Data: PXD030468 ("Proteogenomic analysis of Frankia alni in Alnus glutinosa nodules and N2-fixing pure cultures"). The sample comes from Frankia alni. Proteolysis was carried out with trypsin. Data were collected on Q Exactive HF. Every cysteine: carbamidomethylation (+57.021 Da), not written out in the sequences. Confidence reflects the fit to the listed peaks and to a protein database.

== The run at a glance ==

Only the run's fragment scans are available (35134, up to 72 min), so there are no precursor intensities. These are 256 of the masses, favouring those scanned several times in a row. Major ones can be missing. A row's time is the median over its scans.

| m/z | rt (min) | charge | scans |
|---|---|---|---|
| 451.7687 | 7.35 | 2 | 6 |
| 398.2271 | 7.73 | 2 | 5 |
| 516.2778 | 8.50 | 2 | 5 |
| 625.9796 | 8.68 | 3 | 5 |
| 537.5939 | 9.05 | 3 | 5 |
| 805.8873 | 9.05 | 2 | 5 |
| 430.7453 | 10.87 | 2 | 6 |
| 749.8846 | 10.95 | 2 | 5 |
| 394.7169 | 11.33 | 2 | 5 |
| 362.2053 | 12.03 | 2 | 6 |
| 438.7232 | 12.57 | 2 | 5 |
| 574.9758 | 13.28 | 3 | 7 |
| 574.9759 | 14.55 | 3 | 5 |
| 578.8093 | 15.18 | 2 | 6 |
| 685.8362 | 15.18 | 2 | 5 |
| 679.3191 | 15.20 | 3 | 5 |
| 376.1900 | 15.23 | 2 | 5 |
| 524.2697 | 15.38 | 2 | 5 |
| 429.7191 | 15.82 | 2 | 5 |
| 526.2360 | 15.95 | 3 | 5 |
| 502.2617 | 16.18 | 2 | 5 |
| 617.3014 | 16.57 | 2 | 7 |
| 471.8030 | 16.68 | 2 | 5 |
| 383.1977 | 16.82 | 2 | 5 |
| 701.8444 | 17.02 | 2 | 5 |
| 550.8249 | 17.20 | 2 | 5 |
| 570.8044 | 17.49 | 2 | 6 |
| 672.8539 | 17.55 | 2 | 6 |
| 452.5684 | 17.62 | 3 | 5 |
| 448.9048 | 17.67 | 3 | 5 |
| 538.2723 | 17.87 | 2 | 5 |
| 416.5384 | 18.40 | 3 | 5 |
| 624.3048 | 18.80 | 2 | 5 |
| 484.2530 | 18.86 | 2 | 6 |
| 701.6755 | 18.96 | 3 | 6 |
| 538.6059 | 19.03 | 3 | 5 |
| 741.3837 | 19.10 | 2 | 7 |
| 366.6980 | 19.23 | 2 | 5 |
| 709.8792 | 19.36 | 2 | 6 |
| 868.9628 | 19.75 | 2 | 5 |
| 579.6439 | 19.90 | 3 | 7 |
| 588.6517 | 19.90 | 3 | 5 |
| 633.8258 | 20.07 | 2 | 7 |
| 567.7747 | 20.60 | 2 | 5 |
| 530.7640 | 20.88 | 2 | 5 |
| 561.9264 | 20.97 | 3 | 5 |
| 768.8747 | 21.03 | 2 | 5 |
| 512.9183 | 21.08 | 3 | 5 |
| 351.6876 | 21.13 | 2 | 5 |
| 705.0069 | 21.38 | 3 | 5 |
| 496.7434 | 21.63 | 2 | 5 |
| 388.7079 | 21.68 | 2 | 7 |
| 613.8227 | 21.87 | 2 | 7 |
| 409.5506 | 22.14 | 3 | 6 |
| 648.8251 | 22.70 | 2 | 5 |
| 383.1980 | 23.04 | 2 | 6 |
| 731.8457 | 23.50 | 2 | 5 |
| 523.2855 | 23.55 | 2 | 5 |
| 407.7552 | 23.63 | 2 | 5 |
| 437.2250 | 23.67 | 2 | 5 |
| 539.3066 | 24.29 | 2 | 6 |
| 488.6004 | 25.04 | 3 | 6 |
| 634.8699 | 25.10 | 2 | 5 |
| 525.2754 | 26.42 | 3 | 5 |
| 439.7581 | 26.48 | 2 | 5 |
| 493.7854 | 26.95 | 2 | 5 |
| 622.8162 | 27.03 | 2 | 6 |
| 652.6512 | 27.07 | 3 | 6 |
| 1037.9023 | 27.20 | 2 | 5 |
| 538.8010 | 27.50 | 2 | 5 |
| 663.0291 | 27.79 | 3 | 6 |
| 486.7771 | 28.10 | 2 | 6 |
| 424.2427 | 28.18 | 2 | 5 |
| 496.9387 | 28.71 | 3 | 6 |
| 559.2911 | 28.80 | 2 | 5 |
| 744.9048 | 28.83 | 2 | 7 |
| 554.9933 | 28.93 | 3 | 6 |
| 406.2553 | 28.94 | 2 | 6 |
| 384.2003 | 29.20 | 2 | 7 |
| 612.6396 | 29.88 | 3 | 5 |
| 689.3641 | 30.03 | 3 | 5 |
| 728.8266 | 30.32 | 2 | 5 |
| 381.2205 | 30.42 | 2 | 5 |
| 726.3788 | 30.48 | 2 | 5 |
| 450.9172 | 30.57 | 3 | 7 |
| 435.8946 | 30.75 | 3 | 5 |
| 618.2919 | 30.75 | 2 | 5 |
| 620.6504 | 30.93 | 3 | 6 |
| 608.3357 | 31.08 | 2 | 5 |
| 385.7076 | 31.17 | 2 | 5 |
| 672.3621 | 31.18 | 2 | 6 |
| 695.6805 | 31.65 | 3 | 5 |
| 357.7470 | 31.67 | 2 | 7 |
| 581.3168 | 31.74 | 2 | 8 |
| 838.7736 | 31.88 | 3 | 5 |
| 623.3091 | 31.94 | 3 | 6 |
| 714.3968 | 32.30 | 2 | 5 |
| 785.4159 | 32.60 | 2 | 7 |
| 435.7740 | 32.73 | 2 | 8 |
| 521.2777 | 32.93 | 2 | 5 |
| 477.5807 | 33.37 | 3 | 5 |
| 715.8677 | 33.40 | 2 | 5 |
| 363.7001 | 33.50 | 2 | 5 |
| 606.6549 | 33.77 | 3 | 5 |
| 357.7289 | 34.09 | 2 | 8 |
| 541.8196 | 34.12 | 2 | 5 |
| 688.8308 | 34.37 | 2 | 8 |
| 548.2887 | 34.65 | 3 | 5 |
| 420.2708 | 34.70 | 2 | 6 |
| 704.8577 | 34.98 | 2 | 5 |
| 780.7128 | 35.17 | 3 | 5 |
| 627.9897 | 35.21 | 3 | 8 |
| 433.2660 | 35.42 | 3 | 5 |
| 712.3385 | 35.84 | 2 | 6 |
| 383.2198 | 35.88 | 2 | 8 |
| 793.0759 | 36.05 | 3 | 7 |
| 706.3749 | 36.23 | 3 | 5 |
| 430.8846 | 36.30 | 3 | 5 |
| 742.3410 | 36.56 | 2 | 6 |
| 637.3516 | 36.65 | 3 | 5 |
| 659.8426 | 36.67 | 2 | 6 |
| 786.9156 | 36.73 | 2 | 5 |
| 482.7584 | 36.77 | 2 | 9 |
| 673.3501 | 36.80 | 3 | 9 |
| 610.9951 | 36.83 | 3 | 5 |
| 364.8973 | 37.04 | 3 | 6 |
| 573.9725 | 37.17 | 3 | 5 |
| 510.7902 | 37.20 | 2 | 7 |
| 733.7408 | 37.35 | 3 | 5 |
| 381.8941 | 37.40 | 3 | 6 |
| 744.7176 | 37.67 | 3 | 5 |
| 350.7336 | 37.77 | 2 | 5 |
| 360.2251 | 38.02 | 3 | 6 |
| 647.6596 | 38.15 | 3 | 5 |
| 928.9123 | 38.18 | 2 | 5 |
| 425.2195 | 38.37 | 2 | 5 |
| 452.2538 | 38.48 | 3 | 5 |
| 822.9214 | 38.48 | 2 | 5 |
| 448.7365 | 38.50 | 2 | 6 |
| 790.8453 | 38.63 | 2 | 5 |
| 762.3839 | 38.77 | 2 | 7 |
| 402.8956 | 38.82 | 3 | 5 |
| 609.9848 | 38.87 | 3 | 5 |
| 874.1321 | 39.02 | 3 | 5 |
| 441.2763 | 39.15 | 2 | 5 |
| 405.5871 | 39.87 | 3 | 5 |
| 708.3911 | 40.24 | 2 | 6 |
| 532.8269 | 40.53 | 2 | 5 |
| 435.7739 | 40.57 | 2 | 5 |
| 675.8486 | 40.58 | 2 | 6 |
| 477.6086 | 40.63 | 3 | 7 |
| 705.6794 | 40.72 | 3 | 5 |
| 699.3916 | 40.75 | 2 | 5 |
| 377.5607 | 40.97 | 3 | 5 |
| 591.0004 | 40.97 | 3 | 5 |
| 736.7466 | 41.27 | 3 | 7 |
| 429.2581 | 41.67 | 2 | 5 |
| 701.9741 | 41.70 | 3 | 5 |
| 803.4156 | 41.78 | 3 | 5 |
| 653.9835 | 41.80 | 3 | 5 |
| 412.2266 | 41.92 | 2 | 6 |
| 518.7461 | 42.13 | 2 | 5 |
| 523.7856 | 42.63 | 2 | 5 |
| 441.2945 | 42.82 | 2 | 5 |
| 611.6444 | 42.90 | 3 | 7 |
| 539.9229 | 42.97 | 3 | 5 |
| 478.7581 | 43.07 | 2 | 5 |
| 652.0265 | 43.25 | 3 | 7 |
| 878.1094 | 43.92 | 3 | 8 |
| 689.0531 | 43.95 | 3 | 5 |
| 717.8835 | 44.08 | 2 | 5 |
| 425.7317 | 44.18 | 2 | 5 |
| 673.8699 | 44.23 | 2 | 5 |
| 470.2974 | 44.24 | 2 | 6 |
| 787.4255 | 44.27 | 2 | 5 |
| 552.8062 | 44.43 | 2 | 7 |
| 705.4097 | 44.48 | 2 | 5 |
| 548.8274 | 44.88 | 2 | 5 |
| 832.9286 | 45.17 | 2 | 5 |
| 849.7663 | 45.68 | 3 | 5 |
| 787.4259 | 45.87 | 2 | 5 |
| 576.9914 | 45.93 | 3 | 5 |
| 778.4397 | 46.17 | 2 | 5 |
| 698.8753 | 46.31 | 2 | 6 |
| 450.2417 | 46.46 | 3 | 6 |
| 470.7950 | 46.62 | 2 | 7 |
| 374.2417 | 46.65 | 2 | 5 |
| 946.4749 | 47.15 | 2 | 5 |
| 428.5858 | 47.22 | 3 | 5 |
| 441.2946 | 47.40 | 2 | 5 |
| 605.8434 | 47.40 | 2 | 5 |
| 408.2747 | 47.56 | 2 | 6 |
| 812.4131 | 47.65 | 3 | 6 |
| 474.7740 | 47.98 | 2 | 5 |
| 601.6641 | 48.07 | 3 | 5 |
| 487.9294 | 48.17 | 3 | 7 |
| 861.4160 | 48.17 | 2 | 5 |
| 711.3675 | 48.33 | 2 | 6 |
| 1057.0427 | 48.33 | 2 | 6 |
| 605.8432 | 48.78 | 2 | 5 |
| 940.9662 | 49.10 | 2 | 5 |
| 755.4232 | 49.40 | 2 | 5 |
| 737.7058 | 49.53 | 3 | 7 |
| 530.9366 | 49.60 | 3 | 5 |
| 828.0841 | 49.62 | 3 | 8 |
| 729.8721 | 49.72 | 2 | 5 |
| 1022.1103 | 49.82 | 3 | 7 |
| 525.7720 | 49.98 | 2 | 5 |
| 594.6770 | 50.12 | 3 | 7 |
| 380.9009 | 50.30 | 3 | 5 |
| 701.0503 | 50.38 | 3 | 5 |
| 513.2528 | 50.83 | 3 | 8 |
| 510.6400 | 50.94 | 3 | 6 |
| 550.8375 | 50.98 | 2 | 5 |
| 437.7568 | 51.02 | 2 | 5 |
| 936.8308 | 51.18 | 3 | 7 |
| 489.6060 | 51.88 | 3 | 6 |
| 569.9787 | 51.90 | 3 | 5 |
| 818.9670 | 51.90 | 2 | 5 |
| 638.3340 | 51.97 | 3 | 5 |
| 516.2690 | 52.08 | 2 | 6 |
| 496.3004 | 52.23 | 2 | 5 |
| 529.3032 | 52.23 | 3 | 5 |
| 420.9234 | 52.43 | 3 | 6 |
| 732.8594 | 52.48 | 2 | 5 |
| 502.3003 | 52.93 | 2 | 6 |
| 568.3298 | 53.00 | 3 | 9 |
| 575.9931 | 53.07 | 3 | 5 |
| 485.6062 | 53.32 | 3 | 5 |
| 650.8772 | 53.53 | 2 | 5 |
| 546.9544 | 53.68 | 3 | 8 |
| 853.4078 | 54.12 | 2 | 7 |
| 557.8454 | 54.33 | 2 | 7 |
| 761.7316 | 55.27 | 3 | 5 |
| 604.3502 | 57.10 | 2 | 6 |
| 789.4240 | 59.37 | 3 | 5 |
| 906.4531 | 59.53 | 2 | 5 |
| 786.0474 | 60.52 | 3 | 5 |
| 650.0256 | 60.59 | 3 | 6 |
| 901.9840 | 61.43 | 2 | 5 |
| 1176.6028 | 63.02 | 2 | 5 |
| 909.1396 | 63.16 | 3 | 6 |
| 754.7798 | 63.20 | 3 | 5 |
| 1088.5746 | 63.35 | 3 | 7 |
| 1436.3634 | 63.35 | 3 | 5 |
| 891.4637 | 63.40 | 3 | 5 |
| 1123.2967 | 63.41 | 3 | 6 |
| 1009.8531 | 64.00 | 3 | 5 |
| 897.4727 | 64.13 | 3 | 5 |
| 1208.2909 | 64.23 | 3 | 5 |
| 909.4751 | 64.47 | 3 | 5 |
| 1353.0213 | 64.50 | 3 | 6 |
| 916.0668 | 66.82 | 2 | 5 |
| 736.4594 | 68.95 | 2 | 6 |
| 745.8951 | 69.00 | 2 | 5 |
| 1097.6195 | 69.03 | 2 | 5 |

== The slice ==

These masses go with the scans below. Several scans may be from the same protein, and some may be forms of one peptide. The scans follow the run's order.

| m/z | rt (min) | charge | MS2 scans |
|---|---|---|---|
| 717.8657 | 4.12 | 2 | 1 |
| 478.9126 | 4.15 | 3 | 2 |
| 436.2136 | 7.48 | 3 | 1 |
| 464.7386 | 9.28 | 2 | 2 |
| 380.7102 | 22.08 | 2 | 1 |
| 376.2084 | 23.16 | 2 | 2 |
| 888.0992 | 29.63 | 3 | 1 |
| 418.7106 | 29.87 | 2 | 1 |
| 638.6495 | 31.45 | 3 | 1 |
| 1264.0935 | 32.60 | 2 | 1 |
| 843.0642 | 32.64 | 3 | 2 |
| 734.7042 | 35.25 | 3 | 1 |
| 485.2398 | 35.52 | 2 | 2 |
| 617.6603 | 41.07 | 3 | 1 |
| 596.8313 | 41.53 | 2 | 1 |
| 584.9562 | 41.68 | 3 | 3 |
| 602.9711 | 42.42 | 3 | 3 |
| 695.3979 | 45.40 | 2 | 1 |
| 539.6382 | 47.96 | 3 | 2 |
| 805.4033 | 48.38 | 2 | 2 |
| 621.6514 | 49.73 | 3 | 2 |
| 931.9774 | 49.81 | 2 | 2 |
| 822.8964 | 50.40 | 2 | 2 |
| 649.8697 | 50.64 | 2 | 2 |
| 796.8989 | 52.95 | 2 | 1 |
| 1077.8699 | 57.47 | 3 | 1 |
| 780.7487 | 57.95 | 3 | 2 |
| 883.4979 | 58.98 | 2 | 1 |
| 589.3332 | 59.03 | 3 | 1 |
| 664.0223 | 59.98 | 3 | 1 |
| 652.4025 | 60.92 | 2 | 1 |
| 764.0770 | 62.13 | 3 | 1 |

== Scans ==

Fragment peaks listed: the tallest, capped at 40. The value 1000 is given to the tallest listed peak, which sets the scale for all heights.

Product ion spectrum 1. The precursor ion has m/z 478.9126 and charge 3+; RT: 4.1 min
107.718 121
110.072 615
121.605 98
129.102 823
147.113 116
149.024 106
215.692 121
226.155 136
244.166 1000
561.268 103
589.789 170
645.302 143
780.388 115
Best match: KQFGGHAEQHAPK, 90%
Explained peaks:
m/z 147.113: y1
m/z 244.166: y2
m/z 780.388: y7
m/z 589.789: y11 2+
m/z 129.102: y1-H2O
m/z 226.155: y2-H2O
m/z 645.302: y12-NH3 2+
m/z 110.072: imm H

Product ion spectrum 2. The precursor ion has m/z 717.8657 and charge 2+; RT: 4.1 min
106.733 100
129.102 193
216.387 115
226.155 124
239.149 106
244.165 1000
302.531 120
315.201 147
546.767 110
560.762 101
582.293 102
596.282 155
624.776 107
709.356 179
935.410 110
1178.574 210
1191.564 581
Best match: KQFGGHAEQHAPK, 90%
Explained peaks:
m/z 244.165: y2
m/z 315.201: y3
m/z 709.356: y6
m/z 1178.574: y11
m/z 560.762: b10 2+
m/z 1191.564: b11
m/z 596.282: b11 2+
m/z 129.102: y1-H2O
m/z 226.155: y2-H2O
m/z 239.149: b2-H2O

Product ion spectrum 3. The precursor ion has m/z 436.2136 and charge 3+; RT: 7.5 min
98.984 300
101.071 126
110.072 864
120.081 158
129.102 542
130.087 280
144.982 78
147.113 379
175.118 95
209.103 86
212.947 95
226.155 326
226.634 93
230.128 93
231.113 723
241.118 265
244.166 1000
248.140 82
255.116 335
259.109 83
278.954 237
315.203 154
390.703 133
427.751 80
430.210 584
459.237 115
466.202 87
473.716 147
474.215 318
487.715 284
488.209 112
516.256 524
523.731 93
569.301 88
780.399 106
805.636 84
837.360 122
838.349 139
Compared with scan 1, this peptide measures about 128.10 Da lighter. The peaks in common include that scan's y1, y2 and y7.
Best match: QFGGHAEQHAPK, 99%
Explained peaks:
m/z 147.113: y1
m/z 244.166: y2
m/z 315.203: y3
m/z 226.634: y4 2+
m/z 780.399: y7
m/z 390.703: y7 2+
m/z 459.237: y8 2+
m/z 516.256: y10 2+
m/z 129.102: y1-H2O
m/z 130.087: y1-NH3
m/z 226.155: y2-H2O
m/z 259.109: b2-NH3
m/z 255.116: b5-H2O 2+
m/z 837.360: b8-H2O
m/z 838.349: b8-NH3
m/z 487.715: b9-H2O 2+
m/z 488.209: b9-NH3 2+
m/z 523.731: b10-NH3 2+
m/z 101.071: a1
m/z 248.140: a2
m/z 430.210: p-H2O 3+
m/z 209.103: internal-HA
m/z 466.202: internal-HAEQ
m/z 110.072: imm H
m/z 120.081: imm F

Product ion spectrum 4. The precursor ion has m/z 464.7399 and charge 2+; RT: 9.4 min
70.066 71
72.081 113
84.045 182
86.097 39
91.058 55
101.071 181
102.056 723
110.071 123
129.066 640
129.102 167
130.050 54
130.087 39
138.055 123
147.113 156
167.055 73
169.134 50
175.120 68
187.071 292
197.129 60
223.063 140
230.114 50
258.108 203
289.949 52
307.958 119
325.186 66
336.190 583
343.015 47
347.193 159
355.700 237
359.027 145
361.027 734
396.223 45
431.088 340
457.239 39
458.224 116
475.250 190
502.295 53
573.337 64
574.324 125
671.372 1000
Best match: AGEPVQAEK, 99%
Explained peaks:
m/z 147.113: y1
m/z 347.193: y3
m/z 475.250: y4
m/z 574.324: y5
m/z 671.372: y6
m/z 336.190: y6 2+
m/z 129.066: b2
m/z 258.108: b3
m/z 129.102: y1-H2O
m/z 130.087: y1-NH3
m/z 457.239: y4-H2O
m/z 458.224: y4-NH3
m/z 101.071: a2
m/z 230.114: a3
m/z 169.134: internal-PV-CO
m/z 187.071: internal-GE
m/z 197.129: internal-PV
m/z 325.186: internal-PVQ
m/z 396.223: internal-PVQA
m/z 70.066: imm P
m/z 72.081: imm V
m/z 84.045: imm E-H2O
m/z 102.056: imm E

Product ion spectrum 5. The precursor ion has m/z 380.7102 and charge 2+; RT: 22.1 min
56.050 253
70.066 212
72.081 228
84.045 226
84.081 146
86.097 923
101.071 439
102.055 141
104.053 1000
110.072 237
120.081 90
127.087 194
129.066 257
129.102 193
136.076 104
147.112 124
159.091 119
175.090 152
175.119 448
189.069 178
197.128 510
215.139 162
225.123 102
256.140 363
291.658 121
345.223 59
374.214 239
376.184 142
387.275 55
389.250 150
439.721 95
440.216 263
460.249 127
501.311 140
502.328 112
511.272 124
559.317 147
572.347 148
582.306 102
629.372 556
Best match: MGANLVR, 98%
Explained peaks:
m/z 175.119: y1
m/z 387.275: y3
m/z 501.311: y4
m/z 572.347: y5
m/z 629.372: y6
m/z 189.069: b2
m/z 72.081: imm V
m/z 86.097: imm L/I
m/z 104.053: imm M

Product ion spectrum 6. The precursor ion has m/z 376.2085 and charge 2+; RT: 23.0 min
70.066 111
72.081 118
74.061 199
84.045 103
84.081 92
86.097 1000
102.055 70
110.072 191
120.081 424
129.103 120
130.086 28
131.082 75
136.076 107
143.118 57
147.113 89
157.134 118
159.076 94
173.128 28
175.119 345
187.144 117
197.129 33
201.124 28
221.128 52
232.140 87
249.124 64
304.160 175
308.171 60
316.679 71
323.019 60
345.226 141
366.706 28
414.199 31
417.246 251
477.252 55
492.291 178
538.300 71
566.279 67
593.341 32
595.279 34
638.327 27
Best match: TGTFIGR, 95%
Explained peaks:
m/z 175.119: y1
m/z 232.140: y2
m/z 345.226: y3
m/z 492.291: y4
m/z 593.341: y5
m/z 159.076: b2
m/z 316.679: y6-H2O 2+
m/z 74.061: a1
m/z 131.082: a2
m/z 221.128: internal-TF-CO
m/z 249.124: internal-TF
m/z 86.097: imm L/I
m/z 120.081: imm F

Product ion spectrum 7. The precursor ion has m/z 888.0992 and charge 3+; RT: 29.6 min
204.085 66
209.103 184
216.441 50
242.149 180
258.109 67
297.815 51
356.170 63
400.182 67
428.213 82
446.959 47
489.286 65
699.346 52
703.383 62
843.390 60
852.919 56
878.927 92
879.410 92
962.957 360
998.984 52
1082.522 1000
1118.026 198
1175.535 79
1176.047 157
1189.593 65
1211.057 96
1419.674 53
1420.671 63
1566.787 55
Best match: AVAADAPAAPAAPDTSGGQGAPDVDSARR, 90%
Explained peaks:
m/z 489.286: y4
m/z 703.383: y6
m/z 843.390: y17 2+
m/z 878.927: y18 2+
m/z 962.957: y20 2+
m/z 1082.522: y23 2+
m/z 1118.026: y24 2+
m/z 1175.535: y25 2+
m/z 1211.057: y26 2+
m/z 242.149: b3
m/z 428.213: b5
m/z 1189.593: b14
m/z 258.109: internal-AAD
m/z 1176.047: y25 2+ 13C

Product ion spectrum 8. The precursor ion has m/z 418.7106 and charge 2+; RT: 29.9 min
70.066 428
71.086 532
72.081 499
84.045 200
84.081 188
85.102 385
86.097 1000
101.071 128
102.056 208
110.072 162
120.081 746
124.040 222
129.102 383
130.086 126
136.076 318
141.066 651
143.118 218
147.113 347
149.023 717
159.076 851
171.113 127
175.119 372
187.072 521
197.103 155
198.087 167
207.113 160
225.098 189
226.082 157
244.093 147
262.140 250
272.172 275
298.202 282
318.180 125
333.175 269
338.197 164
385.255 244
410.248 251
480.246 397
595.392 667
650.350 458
Best match: GEGLFADK, 99%
Explained peaks:
m/z 147.113: y1
m/z 262.140: y2
m/z 333.175: y3
m/z 480.246: y4
m/z 650.350: y6
m/z 187.072: b2
m/z 244.093: b3
m/z 129.102: y1-H2O
m/z 130.086: y1-NH3
m/z 226.082: b3-H2O
m/z 159.076: a2
m/z 318.180: internal-GLF
m/z 84.045: imm E-H2O
m/z 84.081: imm K-NH3
m/z 86.097: imm L/I
m/z 102.056: imm E
m/z 120.081: imm F

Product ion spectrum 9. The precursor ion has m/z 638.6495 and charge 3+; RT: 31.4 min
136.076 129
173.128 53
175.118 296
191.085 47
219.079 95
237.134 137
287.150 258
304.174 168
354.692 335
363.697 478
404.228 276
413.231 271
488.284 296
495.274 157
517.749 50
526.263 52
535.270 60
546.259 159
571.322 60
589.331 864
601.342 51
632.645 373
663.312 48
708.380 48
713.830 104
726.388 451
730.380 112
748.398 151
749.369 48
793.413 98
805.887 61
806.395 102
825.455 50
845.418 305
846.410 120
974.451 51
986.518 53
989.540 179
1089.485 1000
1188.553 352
Best match: FRPTVEDEDVHTALER, 99%
Explained peaks:
m/z 175.118: y1
m/z 488.284: y4
m/z 589.331: y5
m/z 726.388: y6
m/z 363.697: y6 2+
m/z 825.455: y7
m/z 413.231: y7 2+
m/z 535.270: y9 2+
m/z 304.174: b2
m/z 601.342: b5
m/z 730.380: b6
m/z 845.418: b7
m/z 974.451: b8
m/z 1089.485: b9
m/z 1188.553: b10
m/z 663.312: b11 2+
m/z 713.830: b12 2+
m/z 805.887: b14 2+
m/z 571.322: y5-H2O
m/z 708.380: y6-H2O
m/z 354.692: y6-H2O 2+
m/z 404.228: y7-H2O 2+
m/z 526.263: y9-H2O 2+
m/z 287.150: b2-NH3
m/z 632.645: p-H2O 3+
m/z 237.134: internal-VH
m/z 806.395: b14 2+ 13C

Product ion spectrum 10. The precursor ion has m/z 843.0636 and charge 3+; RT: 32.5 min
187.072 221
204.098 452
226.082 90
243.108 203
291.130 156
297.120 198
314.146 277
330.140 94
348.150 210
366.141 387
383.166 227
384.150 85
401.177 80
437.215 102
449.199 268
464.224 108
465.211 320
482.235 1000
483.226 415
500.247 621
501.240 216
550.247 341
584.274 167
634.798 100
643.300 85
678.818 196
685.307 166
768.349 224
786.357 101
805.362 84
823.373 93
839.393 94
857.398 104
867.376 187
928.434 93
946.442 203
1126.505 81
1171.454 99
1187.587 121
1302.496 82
Best match: QNASVPSTSAGTTTAASTATTATTGSGQ, 90%
Explained peaks:
m/z 204.098: y2
m/z 291.130: y3
m/z 348.150: y4
m/z 449.199: y5
m/z 550.247: y6
m/z 823.373: y9
m/z 243.108: b2
m/z 314.146: b3
m/z 401.177: b4
m/z 500.247: b5
m/z 187.072: y2-NH3
m/z 330.140: y4-H2O
m/z 805.362: y9-H2O
m/z 226.082: b2-NH3
m/z 297.120: b3-NH3
m/z 383.166: b4-H2O
m/z 384.150: b4-NH3
m/z 482.235: b5-H2O
m/z 768.349: b8-NH3

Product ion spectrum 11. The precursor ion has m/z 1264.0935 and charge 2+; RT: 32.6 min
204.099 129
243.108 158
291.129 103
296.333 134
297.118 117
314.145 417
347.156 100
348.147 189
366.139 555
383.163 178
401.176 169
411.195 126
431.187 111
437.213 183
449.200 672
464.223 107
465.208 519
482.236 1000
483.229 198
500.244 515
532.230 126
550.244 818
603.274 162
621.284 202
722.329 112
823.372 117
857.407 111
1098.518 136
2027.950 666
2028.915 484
The same neutral mass as scan 10, at another charge and at about the same time. Recurring here: that scan's b4, b5, y2, y3, y4, y5, y6 and y9.
Best match: QNASVPSTSAGTTTAASTATTATTGSGQ, 90%
Explained peaks:
m/z 204.099: y2
m/z 291.129: y3
m/z 348.147: y4
m/z 449.200: y5
m/z 550.244: y6
m/z 621.284: y7
m/z 722.329: y8
m/z 823.372: y9
m/z 243.108: b2
m/z 314.145: b3
m/z 401.176: b4
m/z 500.244: b5
m/z 431.187: y5-H2O
m/z 532.230: y6-H2O
m/z 603.274: y7-H2O
m/z 297.118: b3-NH3
m/z 383.163: b4-H2O
m/z 482.236: b5-H2O
m/z 347.156: internal-STSA

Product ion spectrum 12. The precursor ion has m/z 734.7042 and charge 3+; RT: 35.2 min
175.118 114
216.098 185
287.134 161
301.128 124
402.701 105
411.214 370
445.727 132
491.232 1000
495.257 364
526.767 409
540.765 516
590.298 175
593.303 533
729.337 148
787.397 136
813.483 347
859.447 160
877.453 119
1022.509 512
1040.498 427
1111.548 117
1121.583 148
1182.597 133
Best match: LIRDGHECVVYDVNAEAIK isolated at M+1, 90%
Explained peaks:
m/z 859.447: y8
m/z 1022.509: y9
m/z 1121.583: y10
m/z 411.214: b7 2+
m/z 491.232: b8 2+
m/z 540.765: b9 2+
m/z 590.298: b10 2+
m/z 729.337: b12 2+
m/z 402.701: b7-NH3 2+

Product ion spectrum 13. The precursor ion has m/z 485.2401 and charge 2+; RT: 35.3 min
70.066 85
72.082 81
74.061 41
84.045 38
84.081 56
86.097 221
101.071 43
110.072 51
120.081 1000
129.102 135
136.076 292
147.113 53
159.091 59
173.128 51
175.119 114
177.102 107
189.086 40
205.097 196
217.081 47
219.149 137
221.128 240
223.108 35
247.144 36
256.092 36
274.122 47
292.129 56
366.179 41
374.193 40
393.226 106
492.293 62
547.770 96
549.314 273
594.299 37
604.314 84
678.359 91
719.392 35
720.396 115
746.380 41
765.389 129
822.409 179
Best match: FGSEGVFAR, 90%
Explained peaks:
m/z 175.119: y1
m/z 393.226: y3
m/z 492.293: y4
m/z 549.314: y5
m/z 678.359: y6
m/z 765.389: y7
m/z 822.409: y8
m/z 205.097: b2
m/z 292.129: b3
m/z 374.193: y7-H2O 2+
m/z 274.122: b3-H2O
m/z 177.102: a2
m/z 189.086: internal-SE-CO
m/z 217.081: internal-SE
m/z 219.149: internal-VF-CO
m/z 247.144: internal-VF
m/z 72.082: imm V
m/z 84.045: imm E-H2O
m/z 120.081: imm F

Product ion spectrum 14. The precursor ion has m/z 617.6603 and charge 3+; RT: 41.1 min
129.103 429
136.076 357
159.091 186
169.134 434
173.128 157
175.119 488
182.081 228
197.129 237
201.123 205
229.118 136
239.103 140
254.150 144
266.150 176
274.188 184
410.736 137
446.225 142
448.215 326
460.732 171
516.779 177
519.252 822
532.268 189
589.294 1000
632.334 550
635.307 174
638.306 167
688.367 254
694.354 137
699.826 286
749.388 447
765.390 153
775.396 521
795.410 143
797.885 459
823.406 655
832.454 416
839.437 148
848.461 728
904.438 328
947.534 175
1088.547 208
Best match: GDAPRPASAPVSLLASADR, 90%
Explained peaks:
m/z 175.119: y1
m/z 448.215: y4
m/z 519.252: y5
m/z 632.334: y6
m/z 832.454: y8
m/z 823.406: b9
m/z 460.732: b10 2+
m/z 1088.547: b12-H2O
m/z 795.410: a9

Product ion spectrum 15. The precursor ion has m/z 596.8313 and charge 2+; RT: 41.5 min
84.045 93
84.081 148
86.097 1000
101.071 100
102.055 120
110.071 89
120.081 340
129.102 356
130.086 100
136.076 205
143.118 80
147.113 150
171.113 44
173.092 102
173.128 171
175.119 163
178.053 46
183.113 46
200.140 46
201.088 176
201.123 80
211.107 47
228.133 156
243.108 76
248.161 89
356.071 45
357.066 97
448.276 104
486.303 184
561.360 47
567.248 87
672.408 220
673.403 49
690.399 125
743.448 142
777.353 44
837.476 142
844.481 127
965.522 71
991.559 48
Best match: INQFELTVTK, 99%
Explained peaks:
m/z 147.113: y1
m/z 248.161: y2
m/z 448.276: y4
m/z 561.360: y5
m/z 690.399: y6
m/z 837.476: y7
m/z 965.522: y8
m/z 228.133: b2
m/z 129.102: y1-H2O
m/z 130.086: y1-NH3
m/z 211.107: b2-NH3
m/z 200.140: a2
m/z 173.128: internal-TV-CO
m/z 183.113: internal-TV-H2O
m/z 201.123: internal-TV
m/z 243.108: internal-NQ
m/z 84.045: imm E-H2O
m/z 84.081: imm K-NH3
m/z 86.097: imm L/I
m/z 101.071: imm Q
m/z 102.055: imm E
m/z 120.081: imm F

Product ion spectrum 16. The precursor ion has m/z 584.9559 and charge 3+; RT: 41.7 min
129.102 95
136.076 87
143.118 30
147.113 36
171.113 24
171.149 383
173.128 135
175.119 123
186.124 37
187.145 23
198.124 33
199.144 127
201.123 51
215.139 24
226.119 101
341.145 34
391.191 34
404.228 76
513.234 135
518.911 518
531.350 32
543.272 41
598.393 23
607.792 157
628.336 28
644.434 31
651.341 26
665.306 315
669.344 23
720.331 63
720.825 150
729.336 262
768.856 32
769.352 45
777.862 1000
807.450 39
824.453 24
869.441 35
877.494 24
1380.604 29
Best match: VVPQDEYDRFISER, 99%
Explained peaks:
m/z 175.119: y1
m/z 391.191: y3
m/z 651.341: y5
m/z 807.450: y6
m/z 404.228: y6 2+
m/z 543.272: y8 2+
m/z 607.792: y9 2+
m/z 665.306: y10 2+
m/z 729.336: y11 2+
m/z 777.862: y12 2+
m/z 518.911: y12 3+
m/z 199.144: b2
m/z 720.331: y11-H2O 2+
m/z 720.825: y11-NH3 2+
m/z 768.856: y12-H2O 2+
m/z 769.352: y12-NH3 2+
m/z 171.149: a2
m/z 173.128: internal-IS-CO
m/z 198.124: internal-PQ-CO
m/z 201.123: internal-IS
m/z 226.119: internal-PQ
m/z 341.145: internal-PQD
m/z 136.076: imm Y

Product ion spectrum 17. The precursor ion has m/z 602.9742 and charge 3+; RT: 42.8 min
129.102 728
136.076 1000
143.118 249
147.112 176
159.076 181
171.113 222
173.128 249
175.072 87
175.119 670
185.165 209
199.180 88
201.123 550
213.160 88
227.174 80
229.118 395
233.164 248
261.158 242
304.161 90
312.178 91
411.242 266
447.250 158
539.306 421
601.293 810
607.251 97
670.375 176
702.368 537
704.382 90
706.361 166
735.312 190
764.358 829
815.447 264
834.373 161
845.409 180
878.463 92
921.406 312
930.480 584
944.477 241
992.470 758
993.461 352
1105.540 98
Best match: RLDTDYIDLYQVHR, 99%
Explained peaks:
m/z 175.119: y1
m/z 312.178: y2
m/z 411.242: y3
m/z 539.306: y4
m/z 702.368: y5
m/z 815.447: y6
m/z 930.480: y7
m/z 601.293: b5
m/z 764.358: b6
m/z 992.470: b8
m/z 1105.540: b9
m/z 201.123: internal-LD-CO
m/z 229.118: internal-LD
m/z 136.076: imm Y

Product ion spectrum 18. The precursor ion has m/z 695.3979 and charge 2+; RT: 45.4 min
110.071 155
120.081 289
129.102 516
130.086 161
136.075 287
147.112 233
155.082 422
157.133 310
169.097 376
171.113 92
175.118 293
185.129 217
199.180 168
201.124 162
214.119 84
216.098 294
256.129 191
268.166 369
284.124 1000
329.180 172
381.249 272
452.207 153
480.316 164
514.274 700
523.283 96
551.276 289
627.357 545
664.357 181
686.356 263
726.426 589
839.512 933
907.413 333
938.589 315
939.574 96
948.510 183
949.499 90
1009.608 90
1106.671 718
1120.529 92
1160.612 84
Best match: PGEPAVLVLPQNR, 99%
Explained peaks:
m/z 175.118: y1
m/z 514.274: y4
m/z 627.357: y5
m/z 726.426: y6
m/z 839.512: y7
m/z 938.589: y8
m/z 1009.608: y9
m/z 1106.671: y10
m/z 155.082: b2
m/z 284.124: b3
m/z 452.207: b5
m/z 551.276: b6
m/z 664.357: b7
m/z 256.129: a3
m/z 169.097: internal-PA
m/z 171.113: internal-AV
m/z 268.166: internal-PAV
m/z 381.249: internal-PAVL
m/z 480.316: internal-PAVLV

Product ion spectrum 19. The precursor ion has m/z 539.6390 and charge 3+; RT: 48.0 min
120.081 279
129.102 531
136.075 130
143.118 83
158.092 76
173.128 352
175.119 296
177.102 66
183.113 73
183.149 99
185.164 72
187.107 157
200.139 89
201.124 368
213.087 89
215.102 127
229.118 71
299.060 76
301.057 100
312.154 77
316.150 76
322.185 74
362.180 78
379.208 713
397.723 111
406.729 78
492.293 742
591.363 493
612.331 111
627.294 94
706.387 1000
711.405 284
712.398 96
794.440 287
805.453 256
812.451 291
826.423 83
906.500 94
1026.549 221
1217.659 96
Best match: LSAKPDVTVDVIGFR, 99%
Explained peaks:
m/z 175.119: y1
m/z 322.185: y2
m/z 379.208: y3
m/z 492.293: y4
m/z 591.363: y5
m/z 706.387: y6
m/z 805.453: y7
m/z 906.500: y8
m/z 1217.659: y11
m/z 201.124: b2
m/z 612.331: b6
m/z 711.405: b7
m/z 812.451: b8
m/z 406.729: b8 2+
m/z 1026.549: b10
m/z 158.092: y1-NH3
m/z 362.180: y3-NH3
m/z 183.113: b2-H2O
m/z 794.440: b8-H2O
m/z 397.723: b8-H2O 2+
m/z 173.128: a2
m/z 187.107: internal-DV-CO
m/z 200.139: internal-AK
m/z 213.087: internal-PD
m/z 215.102: internal-DV
m/z 312.154: internal-PDV
m/z 316.150: internal-DVT
m/z 627.294: internal-PDVTVD
m/z 120.081: imm F

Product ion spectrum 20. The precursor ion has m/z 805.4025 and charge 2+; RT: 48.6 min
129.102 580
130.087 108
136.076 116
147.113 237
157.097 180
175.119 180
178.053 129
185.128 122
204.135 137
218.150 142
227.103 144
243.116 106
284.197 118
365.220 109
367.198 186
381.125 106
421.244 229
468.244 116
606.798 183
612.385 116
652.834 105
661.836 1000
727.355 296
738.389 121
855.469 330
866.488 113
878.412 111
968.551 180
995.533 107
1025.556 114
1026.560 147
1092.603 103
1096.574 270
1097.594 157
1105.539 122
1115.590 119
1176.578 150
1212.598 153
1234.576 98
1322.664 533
Best match: GYCLM(ox)IGGEPAVVAR isolated at M+1, 90%
Explained peaks:
m/z 175.119: y1
m/z 612.385: y6
m/z 855.469: y9
m/z 968.551: y10
m/z 1115.590: y11
m/z 381.125: b3
m/z 1097.594: y11-H2O
m/z 136.076: imm Y

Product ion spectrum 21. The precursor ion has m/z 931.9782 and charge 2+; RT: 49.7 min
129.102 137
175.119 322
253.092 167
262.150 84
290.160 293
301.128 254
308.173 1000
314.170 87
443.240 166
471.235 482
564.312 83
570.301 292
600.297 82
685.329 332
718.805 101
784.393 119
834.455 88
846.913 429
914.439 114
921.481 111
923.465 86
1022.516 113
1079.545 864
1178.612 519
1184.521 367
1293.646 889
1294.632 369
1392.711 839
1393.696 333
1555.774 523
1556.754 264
Best match: GIHYVDVGTSGGVFGLER, 99%
Explained peaks:
m/z 175.119: y1
m/z 834.455: y8
m/z 921.481: y9
m/z 1022.516: y10
m/z 1079.545: y11
m/z 1178.612: y12
m/z 1293.646: y13
m/z 1392.711: y14
m/z 1555.774: y15
m/z 846.913: y16 2+
m/z 308.173: b3
m/z 471.235: b4
m/z 570.301: b5
m/z 685.329: b6
m/z 784.393: b7
m/z 290.160: b3-H2O
m/z 443.240: a4
m/z 923.465: p-NH3 2+
m/z 301.128: internal-HY
m/z 314.170: internal-VDV

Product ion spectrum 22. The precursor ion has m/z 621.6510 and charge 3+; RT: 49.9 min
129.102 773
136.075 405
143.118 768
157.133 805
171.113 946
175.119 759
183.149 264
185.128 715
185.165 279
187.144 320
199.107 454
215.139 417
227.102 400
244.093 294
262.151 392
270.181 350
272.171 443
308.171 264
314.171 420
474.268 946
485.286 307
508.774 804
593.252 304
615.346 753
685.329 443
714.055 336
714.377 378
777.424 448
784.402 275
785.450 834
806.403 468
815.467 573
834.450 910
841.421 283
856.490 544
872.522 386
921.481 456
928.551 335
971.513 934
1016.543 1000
The same neutral mass as scan 21, at another charge and at about the same time. Shared peaks include scan 21's b3, b6, b7, y1, y8 and y9.
Best match: GIHYVDVGTSGGVFGLER, 99%
Explained peaks:
m/z 175.119: y1
m/z 474.268: y4
m/z 777.424: y7
m/z 834.450: y8
m/z 921.481: y9
m/z 171.113: b2
m/z 308.171: b3
m/z 685.329: b6
m/z 784.402: b7
m/z 841.421: b8
m/z 143.118: a2
m/z 314.171: internal-VDV
m/z 136.075: imm Y

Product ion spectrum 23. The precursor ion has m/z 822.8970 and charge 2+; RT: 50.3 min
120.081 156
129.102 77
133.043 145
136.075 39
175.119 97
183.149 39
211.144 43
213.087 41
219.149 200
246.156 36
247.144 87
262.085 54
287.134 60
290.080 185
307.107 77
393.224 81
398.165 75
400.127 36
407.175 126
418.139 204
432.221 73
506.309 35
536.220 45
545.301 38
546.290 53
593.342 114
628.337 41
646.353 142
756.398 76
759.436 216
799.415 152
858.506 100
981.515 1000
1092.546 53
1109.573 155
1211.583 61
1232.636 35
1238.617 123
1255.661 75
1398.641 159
Best match: FVCEQPQYSIFAR, 99%
Explained peaks:
m/z 175.119: y1
m/z 246.156: y2
m/z 393.224: y3
m/z 506.309: y4
m/z 593.342: y5
m/z 756.398: y6
m/z 981.515: y8
m/z 1109.573: y9
m/z 1238.617: y10
m/z 1398.641: y11
m/z 247.144: b2
m/z 407.175: b3
m/z 536.220: b4
m/z 1092.546: y9-NH3
m/z 546.290: y9-H2O 2+
m/z 219.149: a2
m/z 262.085: internal-CE-CO
m/z 290.080: internal-CE
m/z 400.127: internal-CEQ-H2O
m/z 418.139: internal-CEQ
m/z 120.081: imm F
m/z 133.043: imm C(cam)
m/z 136.075: imm Y

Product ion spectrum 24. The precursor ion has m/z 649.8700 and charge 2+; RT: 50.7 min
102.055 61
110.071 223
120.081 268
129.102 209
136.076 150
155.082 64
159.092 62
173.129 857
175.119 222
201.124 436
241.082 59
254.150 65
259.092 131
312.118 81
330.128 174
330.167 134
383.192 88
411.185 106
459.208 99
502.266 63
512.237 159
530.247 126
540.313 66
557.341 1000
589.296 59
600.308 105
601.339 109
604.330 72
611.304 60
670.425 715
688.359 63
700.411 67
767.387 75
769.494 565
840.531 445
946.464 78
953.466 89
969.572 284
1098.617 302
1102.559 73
Best match: SIEEAVLPATLR, 99%
Explained peaks:
m/z 175.119: y1
m/z 557.341: y5
m/z 670.425: y6
m/z 769.494: y7
m/z 840.531: y8
m/z 969.572: y9
m/z 1098.617: y10
m/z 201.124: b2
m/z 330.167: b3
m/z 459.208: b4
m/z 530.247: b5
m/z 540.313: y5-NH3
m/z 512.237: b5-H2O
m/z 611.304: b6-H2O
m/z 173.129: a2
m/z 241.082: internal-EE-H2O
m/z 259.092: internal-EE
m/z 312.118: internal-EEA-H2O
m/z 330.128: internal-EEA
m/z 102.055: imm E

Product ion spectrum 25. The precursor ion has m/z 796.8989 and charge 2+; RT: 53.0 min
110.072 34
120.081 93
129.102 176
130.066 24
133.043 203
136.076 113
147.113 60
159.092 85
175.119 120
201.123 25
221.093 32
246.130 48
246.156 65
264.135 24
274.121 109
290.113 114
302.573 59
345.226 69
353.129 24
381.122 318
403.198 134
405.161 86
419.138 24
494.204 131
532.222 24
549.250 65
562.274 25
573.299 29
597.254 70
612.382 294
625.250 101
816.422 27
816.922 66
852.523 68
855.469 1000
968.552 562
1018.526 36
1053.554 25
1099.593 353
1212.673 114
Best match: GYCLMIGGEPAVVAR, 99%
Explained peaks:
m/z 175.119: y1
m/z 246.156: y2
m/z 345.226: y3
m/z 612.382: y6
m/z 855.469: y9
m/z 968.552: y10
m/z 1099.593: y11
m/z 1212.673: y12
m/z 221.093: b2
m/z 381.122: b3
m/z 494.204: b4
m/z 625.250: b5
m/z 353.129: a3
m/z 597.254: a5
m/z 274.121: internal-CL
m/z 405.161: internal-CLM
m/z 133.043: imm C(cam)
m/z 136.076: imm Y

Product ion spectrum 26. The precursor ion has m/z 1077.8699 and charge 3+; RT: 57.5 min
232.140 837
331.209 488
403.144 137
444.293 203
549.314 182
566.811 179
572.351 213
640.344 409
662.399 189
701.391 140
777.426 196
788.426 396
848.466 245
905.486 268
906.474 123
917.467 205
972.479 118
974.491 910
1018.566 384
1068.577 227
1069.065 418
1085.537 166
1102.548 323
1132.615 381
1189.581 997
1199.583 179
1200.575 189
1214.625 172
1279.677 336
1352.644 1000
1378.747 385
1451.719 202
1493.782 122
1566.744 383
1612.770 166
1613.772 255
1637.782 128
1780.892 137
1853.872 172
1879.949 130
Best match: IINHALDAGINFVDTADVYSQGESEQIVGR, 99%
Explained peaks:
m/z 232.140: y2
m/z 331.209: y3
m/z 444.293: y4
m/z 572.351: y5
m/z 701.391: y6
m/z 788.426: y7
m/z 917.467: y8
m/z 974.491: y9
m/z 1102.548: y10
m/z 1189.581: y11
m/z 1352.644: y12
m/z 1451.719: y13
m/z 1566.744: y14
m/z 1637.782: y15
m/z 1853.872: y17
m/z 549.314: b5
m/z 662.399: b6
m/z 777.426: b7
m/z 848.466: b8
m/z 905.486: b9
m/z 1018.566: b10
m/z 1132.615: b11
m/z 566.811: b11 2+
m/z 1279.677: b12
m/z 640.344: b12 2+
m/z 1378.747: b13
m/z 1493.782: b14
m/z 1780.892: b17
m/z 1879.949: b18
m/z 403.144: internal-DTAD

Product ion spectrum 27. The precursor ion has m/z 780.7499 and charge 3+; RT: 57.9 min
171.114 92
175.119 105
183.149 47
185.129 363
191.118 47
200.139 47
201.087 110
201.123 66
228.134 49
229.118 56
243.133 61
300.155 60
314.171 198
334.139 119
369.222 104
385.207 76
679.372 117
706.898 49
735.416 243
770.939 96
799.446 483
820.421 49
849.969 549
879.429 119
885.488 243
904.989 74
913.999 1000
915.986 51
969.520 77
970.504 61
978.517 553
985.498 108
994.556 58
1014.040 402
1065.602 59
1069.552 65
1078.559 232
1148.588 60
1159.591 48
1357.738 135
Best match: ALEAEGATGAGTLAEFAAALRPPR, 99%
Explained peaks:
m/z 175.119: y1
m/z 369.222: y3
m/z 706.898: y13 2+
m/z 735.416: y14 2+
m/z 770.939: y15 2+
m/z 799.446: y16 2+
m/z 849.969: y17 2+
m/z 885.488: y18 2+
m/z 913.999: y19 2+
m/z 978.517: y20 2+
m/z 1014.040: y21 2+
m/z 1078.559: y22 2+
m/z 185.129: b2
m/z 314.171: b3
m/z 385.207: b4
m/z 904.989: y19-H2O 2+
m/z 969.520: y20-H2O 2+
m/z 1069.552: y22-H2O 2+
m/z 201.087: internal-EA
m/z 243.133: internal-LE

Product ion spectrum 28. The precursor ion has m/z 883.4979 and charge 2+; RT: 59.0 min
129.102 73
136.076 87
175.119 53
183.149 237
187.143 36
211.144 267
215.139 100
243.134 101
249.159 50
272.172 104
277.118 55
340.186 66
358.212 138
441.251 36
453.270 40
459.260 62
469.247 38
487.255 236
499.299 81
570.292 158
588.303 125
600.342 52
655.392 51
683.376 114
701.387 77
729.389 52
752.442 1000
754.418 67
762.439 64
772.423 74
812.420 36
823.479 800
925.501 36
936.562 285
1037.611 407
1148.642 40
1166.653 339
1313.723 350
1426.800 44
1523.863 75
Best match: LEPLFETIAPGVGAVPR, 99%
Explained peaks:
m/z 175.119: y1
m/z 272.172: y2
m/z 499.299: y5
m/z 655.392: y7
m/z 752.442: y8
m/z 823.479: y9
m/z 936.562: y10
m/z 1037.611: y11
m/z 1166.653: y12
m/z 1313.723: y13
m/z 1426.800: y14
m/z 1523.863: y15
m/z 762.439: y15 2+
m/z 243.134: b2
m/z 340.186: b3
m/z 453.270: b4
m/z 600.342: b5
m/z 729.389: b6
m/z 1148.642: y12-H2O
m/z 812.420: b7-H2O
m/z 925.501: b8-H2O
m/z 215.139: a2
m/z 701.387: a6
m/z 183.149: internal-PL-CO
m/z 211.144: internal-PL
m/z 277.118: internal-FE
m/z 358.212: internal-PLF
m/z 487.255: internal-EPLF
m/z 588.303: internal-PLFET

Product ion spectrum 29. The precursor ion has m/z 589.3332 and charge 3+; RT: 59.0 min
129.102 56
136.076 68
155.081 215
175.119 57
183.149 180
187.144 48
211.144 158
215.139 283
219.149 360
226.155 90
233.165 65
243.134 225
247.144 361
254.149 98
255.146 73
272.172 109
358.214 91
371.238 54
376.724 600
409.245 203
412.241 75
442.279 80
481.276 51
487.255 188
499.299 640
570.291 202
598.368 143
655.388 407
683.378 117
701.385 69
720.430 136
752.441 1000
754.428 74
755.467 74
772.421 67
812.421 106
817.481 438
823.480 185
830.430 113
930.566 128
The same neutral mass as scan 28, in a different charge state and at about the same time. Recurring here: that scan's b2, y1, y2, y5, y7, y8 and y9.
Best match: LEPLFETIAPGVGAVPR, 98%
Explained peaks:
m/z 175.119: y1
m/z 272.172: y2
m/z 371.238: y3
m/z 442.279: y4
m/z 499.299: y5
m/z 598.368: y6
m/z 655.388: y7
m/z 752.441: y8
m/z 376.724: y8 2+
m/z 823.480: y9
m/z 412.241: y9 2+
m/z 243.134: b2
m/z 830.430: b7
m/z 255.146: y2-NH3
m/z 812.421: b7-H2O
m/z 215.139: a2
m/z 155.081: internal-PG
m/z 183.149: internal-PL-CO
m/z 211.144: internal-PL
m/z 254.149: internal-PGV
m/z 358.214: internal-PLF
m/z 481.276: internal-PGVGAV
m/z 487.255: internal-EPLF
m/z 701.385: internal-PLFETI

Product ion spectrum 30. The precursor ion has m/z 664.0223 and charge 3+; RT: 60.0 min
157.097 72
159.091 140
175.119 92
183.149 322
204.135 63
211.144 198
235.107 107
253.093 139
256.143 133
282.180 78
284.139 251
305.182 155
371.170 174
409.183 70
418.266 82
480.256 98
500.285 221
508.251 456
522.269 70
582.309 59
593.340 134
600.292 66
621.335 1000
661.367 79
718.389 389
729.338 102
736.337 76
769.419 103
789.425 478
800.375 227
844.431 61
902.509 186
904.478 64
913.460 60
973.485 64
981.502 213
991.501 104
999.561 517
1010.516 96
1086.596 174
Best match: HDVGVIPWSPLAGGWLTGK, 99%
Explained peaks:
m/z 204.135: y2
m/z 305.182: y3
m/z 418.266: y4
m/z 661.367: y6
m/z 789.425: y8
m/z 902.509: y9
m/z 999.561: y10
m/z 500.285: y10 2+
m/z 1086.596: y11
m/z 253.093: b2
m/z 409.183: b4
m/z 508.251: b5
m/z 621.335: b6
m/z 718.389: b7
m/z 991.501: b9
m/z 973.485: b9-H2O
m/z 480.256: a5
m/z 593.340: a6
m/z 157.097: internal-VG
m/z 183.149: internal-IP-CO
m/z 211.144: internal-IP
m/z 256.143: internal-PW-CO
m/z 282.180: internal-PLA
m/z 284.139: internal-PW
m/z 371.170: internal-PWS
m/z 159.091: imm W

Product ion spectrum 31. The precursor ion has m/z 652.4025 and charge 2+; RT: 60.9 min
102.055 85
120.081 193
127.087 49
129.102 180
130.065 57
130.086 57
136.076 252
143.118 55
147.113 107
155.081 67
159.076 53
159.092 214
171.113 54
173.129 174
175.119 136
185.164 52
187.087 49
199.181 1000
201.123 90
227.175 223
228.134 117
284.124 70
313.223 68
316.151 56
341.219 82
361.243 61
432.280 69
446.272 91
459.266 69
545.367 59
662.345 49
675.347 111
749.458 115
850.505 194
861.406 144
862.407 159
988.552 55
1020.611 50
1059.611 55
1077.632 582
Best match: LIGGLTGFLATLK, 99%
Explained peaks:
m/z 147.113: y1
m/z 361.243: y3
m/z 432.280: y4
m/z 545.367: y5
m/z 749.458: y7
m/z 850.505: y8
m/z 1020.611: y10
m/z 1077.632: y11
m/z 227.175: b2
m/z 341.219: b4
m/z 129.102: y1-H2O
m/z 130.086: y1-NH3
m/z 199.181: a2
m/z 313.223: a4
m/z 143.118: internal-IG-CO
m/z 159.076: internal-TG
m/z 171.113: internal-IG
m/z 228.134: internal-IGG
m/z 120.081: imm F

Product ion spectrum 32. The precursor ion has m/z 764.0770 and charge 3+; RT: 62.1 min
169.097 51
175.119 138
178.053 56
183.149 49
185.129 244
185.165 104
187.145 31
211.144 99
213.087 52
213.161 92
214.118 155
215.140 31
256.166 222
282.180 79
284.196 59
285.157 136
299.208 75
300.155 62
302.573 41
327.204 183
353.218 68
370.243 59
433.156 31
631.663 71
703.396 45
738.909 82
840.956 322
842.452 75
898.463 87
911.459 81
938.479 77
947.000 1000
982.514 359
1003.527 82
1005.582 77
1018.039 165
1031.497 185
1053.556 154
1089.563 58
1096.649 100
Best match: LAAAAPDGFALATDVAEYLVRR, 90%
Explained peaks:
m/z 175.119: y1
m/z 1005.582: y8
m/z 703.396: y12 2+
m/z 738.909: y13 2+
m/z 840.956: y15 2+
m/z 898.463: y16 2+
m/z 947.000: y17 2+
m/z 982.514: y18 2+
m/z 1018.039: y19 2+
m/z 1053.556: y20 2+
m/z 185.129: b2
m/z 256.166: b3
m/z 327.204: b4
m/z 938.479: y17-NH3 2+
m/z 299.208: a4
m/z 169.097: internal-AP
m/z 185.165: internal-LV-CO
m/z 213.087: internal-PD
m/z 213.161: internal-LV
m/z 214.118: internal-AAA
m/z 285.157: internal-AAAA
m/z 300.155: internal-VAE

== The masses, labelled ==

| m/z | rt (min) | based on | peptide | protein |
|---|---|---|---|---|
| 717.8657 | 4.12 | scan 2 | KQFGGHAEQHAPK | gnd |
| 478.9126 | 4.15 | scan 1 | KQFGGHAEQHAPK | gnd |
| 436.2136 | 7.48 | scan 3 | QFGGHAEQHAPK | gnd |
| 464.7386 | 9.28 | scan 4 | AGEPVQAEK | gnd |
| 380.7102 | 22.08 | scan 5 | MGANLVR | gnd |
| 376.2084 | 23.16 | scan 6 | TGTFIGR | cyoA |
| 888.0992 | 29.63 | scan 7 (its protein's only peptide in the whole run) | AVAADAPAAPAAPDTSGGQGAPDVDSARR | ligA (rests on one peptide) |
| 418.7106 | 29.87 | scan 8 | GEGLFADK | gnd |
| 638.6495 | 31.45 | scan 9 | FRPTVEDEDVHTALER | argH |
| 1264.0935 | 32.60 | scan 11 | QNASVPSTSAGTTTAASTATTATTGSGQ | cyoA |
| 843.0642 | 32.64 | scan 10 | QNASVPSTSAGTTTAASTATTATTGSGQ | cyoA |
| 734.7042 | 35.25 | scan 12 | LIRDGHECVVYDVNAEAIK isolated at M+1 | gnd |
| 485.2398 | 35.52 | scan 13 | FGSEGVFAR | Aldoketoreductase (Q0REF1) |
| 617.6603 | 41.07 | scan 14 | GDAPRPASAPVSLLASADR | dtxR |
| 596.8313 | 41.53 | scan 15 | INQFELTVTK | cyoA |
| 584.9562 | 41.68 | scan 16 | VVPQDEYDRFISER | cyoA |
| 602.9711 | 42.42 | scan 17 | RLDTDYIDLYQVHR | Aldoketoreductase (Q0REF1) |
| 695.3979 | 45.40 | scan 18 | PGEPAVLVLPQNR | cyoA |
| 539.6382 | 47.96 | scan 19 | LSAKPDVTVDVIGFR | cyoA |
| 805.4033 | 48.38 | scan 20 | GYCLM(ox)IGGEPAVVAR isolated at M+1 | gnd |
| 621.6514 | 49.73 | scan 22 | GIHYVDVGTSGGVFGLER | gnd |
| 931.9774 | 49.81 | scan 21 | GIHYVDVGTSGGVFGLER | gnd |
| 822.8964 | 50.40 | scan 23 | FVCEQPQYSIFAR | Aldoketoreductase (Q0REF1) |
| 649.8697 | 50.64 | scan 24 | SIEEAVLPATLR | Aldoketoreductase (Q0REF1) |
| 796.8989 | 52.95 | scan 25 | GYCLMIGGEPAVVAR | gnd |
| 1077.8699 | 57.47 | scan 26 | IINHALDAGINFVDTADVYSQGESEQIVGR | Aldoketoreductase (Q0REF1) |
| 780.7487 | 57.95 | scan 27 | ALEAEGATGAGTLAEFAAALRPPR | gnd |
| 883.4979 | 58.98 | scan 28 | LEPLFETIAPGVGAVPR | gnd |
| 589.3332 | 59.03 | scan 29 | LEPLFETIAPGVGAVPR | gnd |
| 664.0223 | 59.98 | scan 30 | HDVGVIPWSPLAGGWLTGK | Aldoketoreductase (Q0REF1) |
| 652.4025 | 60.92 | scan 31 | LIGGLTGFLATLK | argH |
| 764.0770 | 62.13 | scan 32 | LAAAAPDGFALATDVAEYLVRR | argH |

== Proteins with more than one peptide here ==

- Scans 1, 2, 3, 4, 5, 8, 12, 20, 21, 22, 25, 27, 28 and 29: 10 peptides of 6-phosphogluconate dehydrogenase (gnd, Q0RQF3). These scans cover residues 11-17, 19-61, 111-160, 165-173, 313-320 and 327-339 of its 341 residues.
- Scans 6, 10, 11, 15, 16, 18 and 19: 6 peptides of Cytochrome c oxidase subunit 2 (cyoA, Q0RFI0). These scans cover residues 114-128, 154-166, 197-213 and 231-272 of its 272 residues.
- Scans 9, 31 and 32: 3 peptides of Argininosuccinate lyase (argH, Q0RFB3). These scans cover residues 114-129, 338-350 and 395-416 of its 504 residues.
- Scans 13, 17, 23, 24, 26 and 30: 6 peptides of Aldoketoreductase (FRAAL5526, Q0REF1). These scans cover residues 37-66, 109-122, 173-216 and 229-237 of its 348 residues.